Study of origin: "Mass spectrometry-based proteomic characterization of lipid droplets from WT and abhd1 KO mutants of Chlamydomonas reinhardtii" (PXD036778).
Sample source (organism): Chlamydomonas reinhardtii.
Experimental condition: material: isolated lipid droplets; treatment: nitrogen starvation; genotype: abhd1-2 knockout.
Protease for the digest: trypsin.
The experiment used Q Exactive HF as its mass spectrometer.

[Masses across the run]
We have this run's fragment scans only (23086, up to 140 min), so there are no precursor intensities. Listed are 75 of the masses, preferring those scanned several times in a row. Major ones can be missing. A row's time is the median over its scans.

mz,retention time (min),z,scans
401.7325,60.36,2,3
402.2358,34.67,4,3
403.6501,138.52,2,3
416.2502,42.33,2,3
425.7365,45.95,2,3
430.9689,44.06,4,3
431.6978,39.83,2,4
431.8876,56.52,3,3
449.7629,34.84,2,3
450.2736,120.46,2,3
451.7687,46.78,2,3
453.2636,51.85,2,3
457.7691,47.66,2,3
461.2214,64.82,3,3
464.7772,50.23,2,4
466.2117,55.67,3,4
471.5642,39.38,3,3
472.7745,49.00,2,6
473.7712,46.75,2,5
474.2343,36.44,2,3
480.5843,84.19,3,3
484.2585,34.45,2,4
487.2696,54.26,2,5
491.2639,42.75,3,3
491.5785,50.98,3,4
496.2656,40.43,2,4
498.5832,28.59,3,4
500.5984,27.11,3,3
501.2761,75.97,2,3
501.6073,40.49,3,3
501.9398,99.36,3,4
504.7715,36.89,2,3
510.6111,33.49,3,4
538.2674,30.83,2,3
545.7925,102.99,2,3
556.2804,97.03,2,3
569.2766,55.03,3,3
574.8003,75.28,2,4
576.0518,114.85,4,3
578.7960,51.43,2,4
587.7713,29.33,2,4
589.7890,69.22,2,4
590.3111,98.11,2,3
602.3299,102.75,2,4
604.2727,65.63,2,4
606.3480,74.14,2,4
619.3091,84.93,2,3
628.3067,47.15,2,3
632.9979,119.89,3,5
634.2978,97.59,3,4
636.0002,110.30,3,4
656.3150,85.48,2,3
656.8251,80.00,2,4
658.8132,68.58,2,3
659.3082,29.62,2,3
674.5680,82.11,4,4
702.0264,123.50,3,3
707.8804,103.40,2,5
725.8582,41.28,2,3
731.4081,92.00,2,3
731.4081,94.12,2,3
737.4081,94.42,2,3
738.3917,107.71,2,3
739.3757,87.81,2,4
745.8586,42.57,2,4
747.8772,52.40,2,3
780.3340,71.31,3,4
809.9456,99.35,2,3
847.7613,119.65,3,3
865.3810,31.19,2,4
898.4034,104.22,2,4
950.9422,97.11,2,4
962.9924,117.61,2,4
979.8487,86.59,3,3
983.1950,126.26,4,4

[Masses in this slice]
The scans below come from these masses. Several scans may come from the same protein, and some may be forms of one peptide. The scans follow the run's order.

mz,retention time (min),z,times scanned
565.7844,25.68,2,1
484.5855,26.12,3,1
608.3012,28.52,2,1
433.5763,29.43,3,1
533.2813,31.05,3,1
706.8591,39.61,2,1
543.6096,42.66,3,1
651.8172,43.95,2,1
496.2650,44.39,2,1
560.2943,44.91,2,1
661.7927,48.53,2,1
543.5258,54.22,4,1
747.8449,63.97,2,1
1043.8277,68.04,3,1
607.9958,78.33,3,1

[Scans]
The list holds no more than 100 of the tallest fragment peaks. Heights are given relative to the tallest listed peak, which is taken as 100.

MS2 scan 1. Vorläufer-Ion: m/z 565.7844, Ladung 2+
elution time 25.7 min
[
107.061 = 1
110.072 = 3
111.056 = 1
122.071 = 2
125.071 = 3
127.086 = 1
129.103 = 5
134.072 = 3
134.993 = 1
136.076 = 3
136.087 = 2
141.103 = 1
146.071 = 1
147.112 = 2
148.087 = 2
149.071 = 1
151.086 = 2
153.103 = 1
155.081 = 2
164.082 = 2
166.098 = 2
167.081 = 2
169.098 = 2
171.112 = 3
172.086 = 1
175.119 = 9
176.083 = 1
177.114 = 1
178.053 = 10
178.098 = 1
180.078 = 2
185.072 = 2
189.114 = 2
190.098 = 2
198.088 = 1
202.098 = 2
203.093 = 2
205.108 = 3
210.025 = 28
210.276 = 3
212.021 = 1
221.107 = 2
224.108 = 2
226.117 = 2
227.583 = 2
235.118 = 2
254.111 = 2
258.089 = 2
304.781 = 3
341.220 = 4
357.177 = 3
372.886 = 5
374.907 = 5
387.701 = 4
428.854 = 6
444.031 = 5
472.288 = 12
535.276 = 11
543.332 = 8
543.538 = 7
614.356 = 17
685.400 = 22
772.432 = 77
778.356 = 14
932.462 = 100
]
Peptide call: TPC(cam)SAAAPTVR
Reliability: almost certain, 99%
Lower-ranked matches: n/a
Source protein: Partial AB-hydrolase lipase domain-containing protein (CHLRE_12g541352v5, A0A2K3D712)
Labelled peaks: 175.119 = y1, 472.288 = y4, 685.400 = y7, 772.432 = y8, 932.462 = y9, 171.112 = a2, 141.103 = internal AP-CO, 169.098 = internal AP, 258.089 = internal PC(cam)

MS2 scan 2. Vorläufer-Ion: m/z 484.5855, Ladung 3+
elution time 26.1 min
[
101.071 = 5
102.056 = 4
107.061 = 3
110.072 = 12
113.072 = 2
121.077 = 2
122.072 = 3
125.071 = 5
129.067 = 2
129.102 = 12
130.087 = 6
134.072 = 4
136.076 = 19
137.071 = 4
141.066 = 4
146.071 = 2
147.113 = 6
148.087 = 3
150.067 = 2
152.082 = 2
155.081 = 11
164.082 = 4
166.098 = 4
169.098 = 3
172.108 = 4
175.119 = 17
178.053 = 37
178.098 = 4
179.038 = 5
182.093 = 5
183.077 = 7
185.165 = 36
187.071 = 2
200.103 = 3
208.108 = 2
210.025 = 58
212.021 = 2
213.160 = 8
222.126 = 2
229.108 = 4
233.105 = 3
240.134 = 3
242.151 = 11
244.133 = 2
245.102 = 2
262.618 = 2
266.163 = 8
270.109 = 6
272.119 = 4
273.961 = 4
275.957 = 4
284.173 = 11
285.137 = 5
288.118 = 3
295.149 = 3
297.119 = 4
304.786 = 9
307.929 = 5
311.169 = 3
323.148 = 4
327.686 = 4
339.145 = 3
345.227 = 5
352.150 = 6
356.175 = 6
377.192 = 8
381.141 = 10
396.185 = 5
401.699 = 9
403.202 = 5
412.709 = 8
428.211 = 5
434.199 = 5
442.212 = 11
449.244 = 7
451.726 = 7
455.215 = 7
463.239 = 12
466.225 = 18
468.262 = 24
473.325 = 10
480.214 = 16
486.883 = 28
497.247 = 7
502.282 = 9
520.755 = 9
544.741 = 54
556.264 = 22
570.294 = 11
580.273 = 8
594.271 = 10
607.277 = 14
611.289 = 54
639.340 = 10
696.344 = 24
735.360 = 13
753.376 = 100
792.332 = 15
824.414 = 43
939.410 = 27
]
Peptide call: VLQADTAGGHAFHK
Reliability: almost certain, 99%
Lower-ranked matches: n/a
Source protein: Succinate dehydrogenase [ubiquinone] cytochrome b small subunit (A0A1Q2XCW7)
Labelled peaks: 147.113 = y1, 284.173 = y2, 502.282 = y4, 639.340 = y5, 696.344 = y6, 753.376 = y7, 377.192 = y7 2+, 824.414 = y8, 412.709 = y8 2+, 463.239 = y9 2+, 520.755 = y10 2+, 556.264 = y11 2+, 213.160 = b2, 129.102 = y1-H2O, 130.087 = y1-NH3, 266.163 = y2-H2O, 611.289 = y12-H2O 2+, 185.165 = a2, 270.109 = internal ADT-H2O, 288.118 = internal ADT, 323.148 = internal AGGH, 356.175 = internal HAF, 428.211 = internal LQAD, 101.071 = immonium Q, 110.072 = immonium H

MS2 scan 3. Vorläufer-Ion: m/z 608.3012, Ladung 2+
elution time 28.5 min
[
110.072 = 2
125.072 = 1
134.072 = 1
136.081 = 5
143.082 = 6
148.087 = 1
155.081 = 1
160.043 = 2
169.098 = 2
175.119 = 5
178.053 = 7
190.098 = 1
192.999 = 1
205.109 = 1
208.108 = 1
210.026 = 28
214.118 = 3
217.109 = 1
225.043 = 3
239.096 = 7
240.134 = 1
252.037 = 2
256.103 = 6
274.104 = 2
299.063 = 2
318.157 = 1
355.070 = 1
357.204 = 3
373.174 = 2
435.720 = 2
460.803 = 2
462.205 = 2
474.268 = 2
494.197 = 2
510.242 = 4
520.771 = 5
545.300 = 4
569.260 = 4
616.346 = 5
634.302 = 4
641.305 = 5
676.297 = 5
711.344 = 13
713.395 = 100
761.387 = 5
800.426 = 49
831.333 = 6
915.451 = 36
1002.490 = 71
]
Peptide call: AAASDSPAAAVER
Reliability: almost certain, 99%
Lower-ranked matches: n/a
Source protein: AB hydrolase-1 domain-containing protein (CHLRE_12g524600v5, A0A2K3D4B7)
Labelled peaks: 175.119 = y1, 474.268 = y4, 545.300 = y5, 616.346 = y6, 713.395 = y7, 357.204 = y7 2+, 800.426 = y8, 915.451 = y9, 1002.490 = y10, 143.082 = b2, 214.118 = b3, 125.072 = b2-H2O, 169.098 = internal PA, 240.134 = internal PAA, 274.104 = internal ASD

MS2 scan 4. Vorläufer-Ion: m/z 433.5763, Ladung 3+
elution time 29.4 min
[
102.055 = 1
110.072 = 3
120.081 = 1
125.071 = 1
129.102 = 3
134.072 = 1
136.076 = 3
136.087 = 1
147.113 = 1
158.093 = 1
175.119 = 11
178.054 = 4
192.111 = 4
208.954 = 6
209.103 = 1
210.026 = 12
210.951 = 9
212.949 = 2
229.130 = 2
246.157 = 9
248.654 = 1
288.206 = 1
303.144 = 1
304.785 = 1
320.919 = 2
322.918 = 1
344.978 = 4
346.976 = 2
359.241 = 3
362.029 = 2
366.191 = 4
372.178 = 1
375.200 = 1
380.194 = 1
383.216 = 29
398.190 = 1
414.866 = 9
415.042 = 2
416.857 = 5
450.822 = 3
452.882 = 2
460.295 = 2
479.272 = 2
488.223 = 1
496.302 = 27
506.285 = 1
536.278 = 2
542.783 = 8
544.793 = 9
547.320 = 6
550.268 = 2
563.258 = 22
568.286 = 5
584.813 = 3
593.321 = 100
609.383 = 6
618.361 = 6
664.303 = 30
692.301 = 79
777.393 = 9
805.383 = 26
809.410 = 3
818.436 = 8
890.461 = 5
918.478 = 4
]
Peptide call: IPNRAEASTLAR
Reliability: almost certain, 99%
Lower-ranked matches: n/a
Source protein: PTC1m (PTC1p, A8HYL9)
Labelled peaks: 175.119 = y1, 246.157 = y2, 359.241 = y3, 547.320 = y5, 618.361 = y6, 818.436 = y8, 544.793 = y10 2+, 593.321 = y11 2+, 158.093 = y1-NH3, 229.130 = y2-NH3, 536.278 = y10-NH3 2+, 584.813 = y11-NH3 2+, 568.286 = internal PNRAE, 102.055 = immonium E
Likely also present: YRENELLHAR, 3+, precursor 434.23. Ions: 383.216 = y3, 496.302 = y4, 563.258 = b4, 609.383 = y5, 692.301 = b5, 805.383 = b6

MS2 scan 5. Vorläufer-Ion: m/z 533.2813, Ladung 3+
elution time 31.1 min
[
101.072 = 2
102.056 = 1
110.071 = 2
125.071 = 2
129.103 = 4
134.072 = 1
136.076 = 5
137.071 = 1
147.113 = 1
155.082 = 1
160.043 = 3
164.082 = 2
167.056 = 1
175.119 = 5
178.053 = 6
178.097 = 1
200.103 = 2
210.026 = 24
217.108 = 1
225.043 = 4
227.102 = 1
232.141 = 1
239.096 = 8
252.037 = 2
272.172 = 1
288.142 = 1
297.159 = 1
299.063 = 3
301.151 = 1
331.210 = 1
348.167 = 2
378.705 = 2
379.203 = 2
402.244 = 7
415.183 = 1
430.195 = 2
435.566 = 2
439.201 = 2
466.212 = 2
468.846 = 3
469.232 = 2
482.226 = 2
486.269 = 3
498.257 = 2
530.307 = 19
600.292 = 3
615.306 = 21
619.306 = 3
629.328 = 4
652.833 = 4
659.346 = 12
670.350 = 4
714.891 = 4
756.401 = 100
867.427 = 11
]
Peptide call: GKGSGVEVQPEQAVGR
Reliability: almost certain, 99%
Lower-ranked matches: n/a
Source protein: AB hydrolase-1 domain-containing protein (CHLRE_12g524600v5, A0A2K3D4B7)
Labelled peaks: 175.119 = y1, 232.141 = y2, 331.210 = y3, 402.244 = y4, 530.307 = y5, 659.346 = y6, 756.401 = y7, 378.705 = y7 2+, 486.269 = b6, 615.306 = b7, 867.427 = y8-NH3, 469.232 = b6-NH3, 200.103 = internal QA, 227.102 = internal PE, 301.151 = internal GSGV, 101.072 = immonium Q, 102.056 = immonium E

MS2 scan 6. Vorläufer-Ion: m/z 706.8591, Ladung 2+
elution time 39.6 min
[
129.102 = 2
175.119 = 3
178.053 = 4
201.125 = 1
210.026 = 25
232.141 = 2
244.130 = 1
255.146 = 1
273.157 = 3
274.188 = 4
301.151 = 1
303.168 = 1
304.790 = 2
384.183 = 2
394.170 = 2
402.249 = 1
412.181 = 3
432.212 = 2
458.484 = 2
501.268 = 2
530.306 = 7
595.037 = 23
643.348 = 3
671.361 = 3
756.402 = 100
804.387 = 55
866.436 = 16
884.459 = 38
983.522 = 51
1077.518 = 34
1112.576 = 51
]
Relative to scan 5, the neutral mass is about 185.12 Da lighter. Recurring here: that scan's y1, y2, y4, y5 and y7. Shifted by that mass: scan 5's b6 to 301.151 (b4 here).
Peptide call: GSGVEVQPEQAVGR
Reliability: almost certain, 99%
Lower-ranked matches: n/a
Source protein: AB hydrolase-1 domain-containing protein (CHLRE_12g524600v5, A0A2K3D4B7)
Labelled peaks: 175.119 = y1, 232.141 = y2, 402.249 = y4, 530.306 = y5, 756.402 = y7, 884.459 = y8, 983.522 = y9, 1112.576 = y10, 301.151 = b4, 412.181 = b5-H2O, 273.157 = a4, 244.130 = internal SGV

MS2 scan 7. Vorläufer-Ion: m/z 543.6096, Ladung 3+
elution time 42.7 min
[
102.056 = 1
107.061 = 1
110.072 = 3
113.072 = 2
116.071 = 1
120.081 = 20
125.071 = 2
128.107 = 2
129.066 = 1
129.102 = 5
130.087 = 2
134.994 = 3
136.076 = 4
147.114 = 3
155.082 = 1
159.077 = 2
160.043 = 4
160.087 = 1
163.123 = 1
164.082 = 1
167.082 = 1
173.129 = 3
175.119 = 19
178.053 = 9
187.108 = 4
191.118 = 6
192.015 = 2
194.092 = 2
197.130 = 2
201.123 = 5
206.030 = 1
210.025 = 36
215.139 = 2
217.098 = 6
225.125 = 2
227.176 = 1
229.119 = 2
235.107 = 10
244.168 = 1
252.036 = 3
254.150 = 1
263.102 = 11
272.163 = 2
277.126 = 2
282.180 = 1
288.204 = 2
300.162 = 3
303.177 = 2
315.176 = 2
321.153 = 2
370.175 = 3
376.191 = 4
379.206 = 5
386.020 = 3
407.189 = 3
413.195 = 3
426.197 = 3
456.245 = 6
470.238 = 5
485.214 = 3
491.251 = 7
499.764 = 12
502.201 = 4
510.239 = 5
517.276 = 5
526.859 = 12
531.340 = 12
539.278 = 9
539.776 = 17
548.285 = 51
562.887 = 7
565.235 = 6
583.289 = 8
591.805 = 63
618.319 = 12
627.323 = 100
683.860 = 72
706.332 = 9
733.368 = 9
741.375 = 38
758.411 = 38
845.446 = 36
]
Peptide call: FDIASPSHQDSLRR
Reliability: almost certain, 99%
Lower-ranked matches: n/a
Source protein: ELMO domain-containing protein (CHLRE_12g557252v5, A0A2K3D5R4)
Labelled peaks: 175.119 = y1, 531.340 = y4, 456.245 = y7 2+, 499.764 = y8 2+, 548.285 = y9 2+, 591.805 = y10 2+, 627.323 = y11 2+, 683.860 = y12 2+, 741.375 = y13 2+, 263.102 = b2, 376.191 = b3, 315.176 = y5-NH3 2+, 379.206 = y6-NH3 2+, 491.251 = y8-NH3 2+, 539.278 = y9-H2O 2+, 539.776 = y9-NH3 2+, 583.289 = y10-NH3 2+, 618.319 = y11-H2O 2+, 235.107 = a2, 159.077 = internal AS, 173.129 = internal SL-CO, 201.123 = internal SL, 229.119 = internal DI, 254.150 = internal IAS-H2O, 272.163 = internal IAS, 565.235 = internal PSHQD, 110.072 = immonium H, 120.081 = immonium F

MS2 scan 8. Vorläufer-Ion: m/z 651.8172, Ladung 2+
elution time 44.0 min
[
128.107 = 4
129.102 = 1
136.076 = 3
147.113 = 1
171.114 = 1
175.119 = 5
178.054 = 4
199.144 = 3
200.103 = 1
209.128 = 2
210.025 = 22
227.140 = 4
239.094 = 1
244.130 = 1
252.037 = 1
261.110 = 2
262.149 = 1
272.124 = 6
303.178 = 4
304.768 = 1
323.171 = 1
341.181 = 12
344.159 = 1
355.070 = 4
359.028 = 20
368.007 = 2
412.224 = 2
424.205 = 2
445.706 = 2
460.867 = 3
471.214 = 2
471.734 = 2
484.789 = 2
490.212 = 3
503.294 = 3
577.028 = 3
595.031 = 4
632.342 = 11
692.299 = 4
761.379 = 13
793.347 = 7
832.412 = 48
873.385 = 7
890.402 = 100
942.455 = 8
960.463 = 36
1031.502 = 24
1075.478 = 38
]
Peptide call: GDVAQAEEQLSR
Reliability: almost certain, 99%
Lower-ranked matches: n/a
Source protein: PTC1m (PTC1p, A8HYL9)
Labelled peaks: 175.119 = y1, 262.149 = y2, 503.294 = y4, 632.342 = y5, 761.379 = y6, 832.412 = y7, 960.463 = y8, 1031.502 = y9, 272.124 = b3, 471.214 = b5, 942.455 = y8-H2O, 471.734 = y8-H2O 2+, 244.130 = a3

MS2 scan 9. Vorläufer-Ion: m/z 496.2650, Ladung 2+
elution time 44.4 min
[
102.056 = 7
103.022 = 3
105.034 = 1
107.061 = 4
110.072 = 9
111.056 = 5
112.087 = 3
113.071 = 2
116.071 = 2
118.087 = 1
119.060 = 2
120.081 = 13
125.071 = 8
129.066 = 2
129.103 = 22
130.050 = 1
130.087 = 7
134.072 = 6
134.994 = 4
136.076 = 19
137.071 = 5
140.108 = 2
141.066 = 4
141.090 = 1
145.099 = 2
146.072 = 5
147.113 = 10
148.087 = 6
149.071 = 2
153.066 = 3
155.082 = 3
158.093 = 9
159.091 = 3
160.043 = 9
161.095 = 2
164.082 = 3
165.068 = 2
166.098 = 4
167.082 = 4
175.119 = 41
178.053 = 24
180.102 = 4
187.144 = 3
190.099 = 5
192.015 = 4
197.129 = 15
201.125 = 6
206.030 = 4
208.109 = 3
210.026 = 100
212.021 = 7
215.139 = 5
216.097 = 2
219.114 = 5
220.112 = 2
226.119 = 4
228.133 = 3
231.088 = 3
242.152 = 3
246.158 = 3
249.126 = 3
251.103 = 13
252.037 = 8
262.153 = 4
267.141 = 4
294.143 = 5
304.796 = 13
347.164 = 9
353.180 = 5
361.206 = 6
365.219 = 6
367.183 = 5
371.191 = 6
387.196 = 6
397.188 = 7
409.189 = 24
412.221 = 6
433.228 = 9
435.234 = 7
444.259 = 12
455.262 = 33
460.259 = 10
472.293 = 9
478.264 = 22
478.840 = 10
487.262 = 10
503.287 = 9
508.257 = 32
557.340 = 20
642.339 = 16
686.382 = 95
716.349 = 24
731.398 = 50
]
Peptide call: QLELVM(ox)SR
Reliability: highly likely, 90%
Lower-ranked matches: n/a
Source protein: C3H1-type domain-containing protein (CHLRE_03g145407v5, A0A2K3DVB8)
Labelled peaks: 175.119 = y1, 262.153 = y2, 409.189 = y3, 508.257 = y4, 242.152 = b2, 371.191 = b3, 158.093 = y1-NH3, 444.259 = y4-CH4SO, 557.340 = y5-CH4SO, 367.183 = y6-NH3 2+, 353.180 = b3-H2O, 487.262 = precursor-H2O 2+, 102.056 = immonium E, 112.087 = immonium R-NH3

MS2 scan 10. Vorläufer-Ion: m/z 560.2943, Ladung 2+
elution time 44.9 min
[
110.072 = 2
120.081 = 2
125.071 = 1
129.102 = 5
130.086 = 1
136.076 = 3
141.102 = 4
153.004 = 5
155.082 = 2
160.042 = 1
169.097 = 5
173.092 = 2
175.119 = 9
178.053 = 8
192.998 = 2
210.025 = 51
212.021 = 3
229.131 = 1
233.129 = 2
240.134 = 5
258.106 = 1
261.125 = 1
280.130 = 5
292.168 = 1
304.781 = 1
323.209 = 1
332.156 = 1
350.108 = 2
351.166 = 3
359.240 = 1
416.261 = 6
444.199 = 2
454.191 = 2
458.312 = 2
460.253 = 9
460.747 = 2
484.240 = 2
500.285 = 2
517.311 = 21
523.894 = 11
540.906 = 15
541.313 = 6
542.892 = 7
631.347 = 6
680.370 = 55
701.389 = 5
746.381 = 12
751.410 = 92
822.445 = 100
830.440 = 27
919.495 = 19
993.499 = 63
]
Peptide call: EAPAAYTGLAR
Reliability: almost certain, 99%
Lower-ranked matches: n/a
Source protein: Partial AB-hydrolase lipase domain-containing protein (CHLRE_12g541352v5, A0A2K3D712)
Labelled peaks: 175.119 = y1, 359.240 = y3, 416.261 = y4, 517.311 = y5, 680.370 = y6, 751.410 = y7, 822.445 = y8, 919.495 = y9, 460.253 = y9 2+, 229.131 = y2-NH3, 500.285 = y5-NH3, 280.130 = b3-H2O, 351.166 = b4-H2O, 173.092 = a2, 141.102 = internal AP-CO, 169.097 = internal AP, 240.134 = internal APA, 136.076 = immonium Y

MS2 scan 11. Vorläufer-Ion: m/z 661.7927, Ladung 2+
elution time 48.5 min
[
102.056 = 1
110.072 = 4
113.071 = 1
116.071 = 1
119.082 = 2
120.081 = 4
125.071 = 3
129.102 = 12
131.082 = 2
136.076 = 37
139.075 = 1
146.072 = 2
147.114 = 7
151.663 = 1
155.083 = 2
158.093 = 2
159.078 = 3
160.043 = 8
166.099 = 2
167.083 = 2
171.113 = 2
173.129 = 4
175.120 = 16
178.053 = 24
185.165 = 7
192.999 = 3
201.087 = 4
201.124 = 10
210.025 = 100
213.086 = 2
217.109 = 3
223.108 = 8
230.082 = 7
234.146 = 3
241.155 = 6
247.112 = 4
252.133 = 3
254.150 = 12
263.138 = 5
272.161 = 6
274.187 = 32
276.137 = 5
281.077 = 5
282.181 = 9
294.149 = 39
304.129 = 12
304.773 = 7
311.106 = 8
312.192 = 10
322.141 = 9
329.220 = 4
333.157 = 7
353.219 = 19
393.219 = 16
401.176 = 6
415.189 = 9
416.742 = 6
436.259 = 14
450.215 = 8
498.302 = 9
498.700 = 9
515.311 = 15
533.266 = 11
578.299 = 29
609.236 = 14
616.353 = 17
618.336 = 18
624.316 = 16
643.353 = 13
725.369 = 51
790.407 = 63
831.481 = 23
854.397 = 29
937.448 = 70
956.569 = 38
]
Peptide call: ASYM(ox)EFNAVM(ox)K
Reliability: almost certain, 99%
Lower-ranked matches: n/a
Source protein: ELMO domain-containing protein (CHLRE_12g557252v5, A0A2K3D5R4)
Labelled peaks: 147.114 = y1, 294.149 = y2, 393.219 = y3, 578.299 = y5, 725.369 = y6, 159.078 = b2, 322.141 = b3, 129.102 = y1-H2O, 276.137 = y2-H2O, 329.220 = y3-CH4SO, 937.448 = y8-CH4SO, 304.129 = b3-H2O, 131.082 = a2, 333.157 = internal FNA, 102.056 = immonium E, 120.081 = immonium F, 136.076 = immonium Y

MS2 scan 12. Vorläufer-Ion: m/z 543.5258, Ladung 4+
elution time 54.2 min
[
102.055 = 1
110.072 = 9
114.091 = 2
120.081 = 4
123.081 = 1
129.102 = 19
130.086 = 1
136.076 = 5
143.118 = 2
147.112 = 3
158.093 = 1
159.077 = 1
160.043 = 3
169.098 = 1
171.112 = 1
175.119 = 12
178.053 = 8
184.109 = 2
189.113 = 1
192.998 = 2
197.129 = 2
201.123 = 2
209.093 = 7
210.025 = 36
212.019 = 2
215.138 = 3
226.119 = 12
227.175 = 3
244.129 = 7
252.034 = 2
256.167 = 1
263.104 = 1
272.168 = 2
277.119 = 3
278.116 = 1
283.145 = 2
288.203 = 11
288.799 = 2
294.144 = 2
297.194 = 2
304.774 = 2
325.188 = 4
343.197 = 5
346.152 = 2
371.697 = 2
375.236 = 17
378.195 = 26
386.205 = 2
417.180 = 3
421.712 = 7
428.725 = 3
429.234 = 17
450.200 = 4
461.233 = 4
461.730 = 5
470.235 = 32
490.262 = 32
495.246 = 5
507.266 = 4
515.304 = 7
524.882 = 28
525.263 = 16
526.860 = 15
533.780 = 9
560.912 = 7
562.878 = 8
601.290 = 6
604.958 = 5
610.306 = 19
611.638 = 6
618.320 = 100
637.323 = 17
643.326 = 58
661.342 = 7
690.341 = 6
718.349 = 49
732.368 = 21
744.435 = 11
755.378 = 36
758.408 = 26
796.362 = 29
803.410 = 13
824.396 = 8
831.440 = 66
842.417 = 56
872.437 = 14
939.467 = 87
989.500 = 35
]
Peptide call: DKVAERFDIASPSHQDSLR
Reliability: almost certain, 99%
Lower-ranked matches: n/a
Source protein: ELMO domain-containing protein (CHLRE_12g557252v5, A0A2K3D5R4)
Labelled peaks: 175.119 = y1, 288.203 = y2, 375.236 = y3, 490.262 = y4, 618.320 = y5, 755.378 = y6, 378.195 = y6 2+, 842.417 = y7, 421.712 = y7 2+, 939.467 = y8, 470.235 = y8 2+, 610.306 = y16 3+, 643.326 = y17 3+, 244.129 = b2, 343.197 = b3, 158.093 = y1-NH3, 601.290 = y5-NH3, 824.396 = y7-H2O, 461.233 = y8-H2O 2+, 461.730 = y8-NH3 2+, 226.119 = b2-H2O, 325.188 = b3-H2O, 525.263 = b5-H2O, 143.118 = internal VA-CO, 159.077 = internal AS, 171.112 = internal VA, 201.123 = internal SL, 263.104 = internal FD, 102.055 = immonium E, 110.072 = immonium H, 120.081 = immonium F

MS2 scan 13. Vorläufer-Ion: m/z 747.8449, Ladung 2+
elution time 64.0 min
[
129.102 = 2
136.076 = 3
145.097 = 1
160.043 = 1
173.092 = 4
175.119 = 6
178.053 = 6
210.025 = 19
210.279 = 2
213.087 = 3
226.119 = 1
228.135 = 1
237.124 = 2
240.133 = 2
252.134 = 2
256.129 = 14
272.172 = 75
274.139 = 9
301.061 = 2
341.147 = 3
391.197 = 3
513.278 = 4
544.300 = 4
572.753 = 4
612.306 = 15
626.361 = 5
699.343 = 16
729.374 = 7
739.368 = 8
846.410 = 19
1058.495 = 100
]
Peptide call: TATYPDFSPGADPR
Reliability: almost certain, 99%
Lower-ranked matches: n/a
Source protein: EGF-like domain-containing protein (CHLRE_15g635950v5, A0A2K3CWF9)
Labelled peaks: 175.119 = y1, 272.172 = y2, 612.306 = y6, 699.343 = y7, 846.410 = y8, 1058.495 = y10, 173.092 = b2, 274.139 = b3, 256.129 = b3-H2O, 145.097 = a2, 213.087 = internal PD, 226.119 = internal PGA, 341.147 = internal PGAD, 136.076 = immonium Y

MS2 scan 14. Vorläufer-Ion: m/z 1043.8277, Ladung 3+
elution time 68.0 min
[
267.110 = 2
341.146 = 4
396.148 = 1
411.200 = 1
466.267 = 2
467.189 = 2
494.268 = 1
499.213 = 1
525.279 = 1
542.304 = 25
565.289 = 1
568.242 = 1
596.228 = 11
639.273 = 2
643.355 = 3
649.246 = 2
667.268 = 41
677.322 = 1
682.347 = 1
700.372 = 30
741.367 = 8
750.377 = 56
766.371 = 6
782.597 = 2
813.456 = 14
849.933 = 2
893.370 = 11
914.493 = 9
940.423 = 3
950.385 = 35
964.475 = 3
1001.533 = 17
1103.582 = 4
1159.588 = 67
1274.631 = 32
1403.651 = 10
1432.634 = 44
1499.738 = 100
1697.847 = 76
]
Peptide call: HEEAEAPEGPIGSGAPTPGADGTSTLGTPAAQR
Reliability: almost certain, 99%
Lower-ranked matches: n/a
Source protein: Partial AB-hydrolase lipase domain-containing protein (CHLRE_12g541352v5, A0A2K3D712)
Labelled peaks: 542.304 = y5, 643.355 = y6, 700.372 = y7, 813.456 = y8, 914.493 = y9, 1001.533 = y10, 1274.631 = y13, 1499.738 = y16, 750.377 = y16 2+, 1697.847 = y18, 267.110 = b2, 396.148 = b3, 467.189 = b4, 596.228 = b5, 667.268 = b6, 893.370 = b8, 950.385 = b9, 1432.634 = b15, 525.279 = y5-NH3, 741.367 = y16-H2O 2+, 639.273 = a6, 341.146 = internal PGAD, 499.213 = internal PGADGT

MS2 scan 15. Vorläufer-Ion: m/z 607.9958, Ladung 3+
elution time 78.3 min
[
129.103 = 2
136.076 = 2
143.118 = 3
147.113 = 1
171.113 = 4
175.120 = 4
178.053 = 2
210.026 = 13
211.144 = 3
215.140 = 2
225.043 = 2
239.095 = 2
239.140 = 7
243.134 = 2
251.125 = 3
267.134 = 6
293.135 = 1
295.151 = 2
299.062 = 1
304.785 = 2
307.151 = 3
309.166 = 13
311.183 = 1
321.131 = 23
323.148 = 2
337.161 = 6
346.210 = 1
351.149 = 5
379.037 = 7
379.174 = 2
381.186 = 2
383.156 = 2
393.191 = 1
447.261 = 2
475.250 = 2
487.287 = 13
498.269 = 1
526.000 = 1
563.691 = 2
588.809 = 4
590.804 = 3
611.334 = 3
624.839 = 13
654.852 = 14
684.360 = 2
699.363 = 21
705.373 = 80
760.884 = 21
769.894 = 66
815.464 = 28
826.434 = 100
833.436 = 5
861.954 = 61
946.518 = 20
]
Peptide call: VALETSSYRPITSLER
Reliability: almost certain, 99%
Lower-ranked matches: n/a
Source protein: AB hydrolase-1 domain-containing protein (CHLRE_12g524600v5, A0A2K3D4B7)
Labelled peaks: 175.120 = y1, 815.464 = y7, 611.334 = y10 2+, 654.852 = y11 2+, 705.373 = y12 2+, 769.894 = y13 2+, 826.434 = y14 2+, 861.954 = y15 2+, 171.113 = b2, 760.884 = y13-H2O 2+, 143.118 = a2, 211.144 = internal PI, 215.140 = internal IT, 243.134 = internal LE, 136.076 = immonium Y

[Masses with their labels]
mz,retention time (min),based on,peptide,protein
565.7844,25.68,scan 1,TPC(cam)SAAAPTVR,Partial AB-hydrolase lipase domain-containing protein (A0A2K3D712)
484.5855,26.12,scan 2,VLQADTAGGHAFHK,Succinate dehydrogenase [ubiquinone] cytochrome b small subunit (A0A1Q2XCW7)
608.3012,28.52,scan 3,AAASDSPAAAVER,AB hydrolase-1 domain-containing protein (A0A2K3D4B7)
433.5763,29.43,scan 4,IPNRAEASTLAR,PTC1p
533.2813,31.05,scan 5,GKGSGVEVQPEQAVGR,AB hydrolase-1 domain-containing protein (A0A2K3D4B7)
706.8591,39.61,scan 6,GSGVEVQPEQAVGR,AB hydrolase-1 domain-containing protein (A0A2K3D4B7)
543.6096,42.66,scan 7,FDIASPSHQDSLRR,ELMO domain-containing protein (A0A2K3D5R4)
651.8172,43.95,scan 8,GDVAQAEEQLSR,PTC1p
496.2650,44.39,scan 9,QLELVM(ox)SR,C3H1-type domain-containing protein (A0A2K3DVB8)
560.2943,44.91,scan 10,EAPAAYTGLAR,Partial AB-hydrolase lipase domain-containing protein (A0A2K3D712)
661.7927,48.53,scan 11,ASYM(ox)EFNAVM(ox)K,ELMO domain-containing protein (A0A2K3D5R4)
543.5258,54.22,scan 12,DKVAERFDIASPSHQDSLR,ELMO domain-containing protein (A0A2K3D5R4)
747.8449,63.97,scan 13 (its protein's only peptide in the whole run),TATYPDFSPGADPR,EGF-like domain-containing protein (A0A2K3CWF9) (rests on one peptide)
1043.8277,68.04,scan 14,HEEAEAPEGPIGSGAPTPGADGTSTLGTPAAQR,Partial AB-hydrolase lipase domain-containing protein (A0A2K3D712)
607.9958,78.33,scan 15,VALETSSYRPITSLER,AB hydrolase-1 domain-containing protein (A0A2K3D4B7)

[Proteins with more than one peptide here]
- Scans 1, 10 and 14: 3 peptides of Partial AB-hydrolase lipase domain-containing protein (CHLRE_12g541352v5, A0A2K3D712). These scans cover residues 251-294 and 551-561 of its 1347 residues.
- Scans 3, 5, 6 and 15: 4 peptides of AB hydrolase-1 domain-containing protein (CHLRE_12g524600v5, A0A2K3D4B7). These scans cover residues 257-269, 340-355 and 435-450 of its 485 residues.
- Scans 4 and 8: 2 peptides of PTC1m (PTC1p, A8HYL9). These scans cover residues 106-117 and 275-286 of its 805 residues.
- Scans 7, 11 and 12: 3 peptides of ELMO domain-containing protein (CHLRE_12g557252v5, A0A2K3D5R4). These scans cover residues 116-135 and 291-301 of its 336 residues.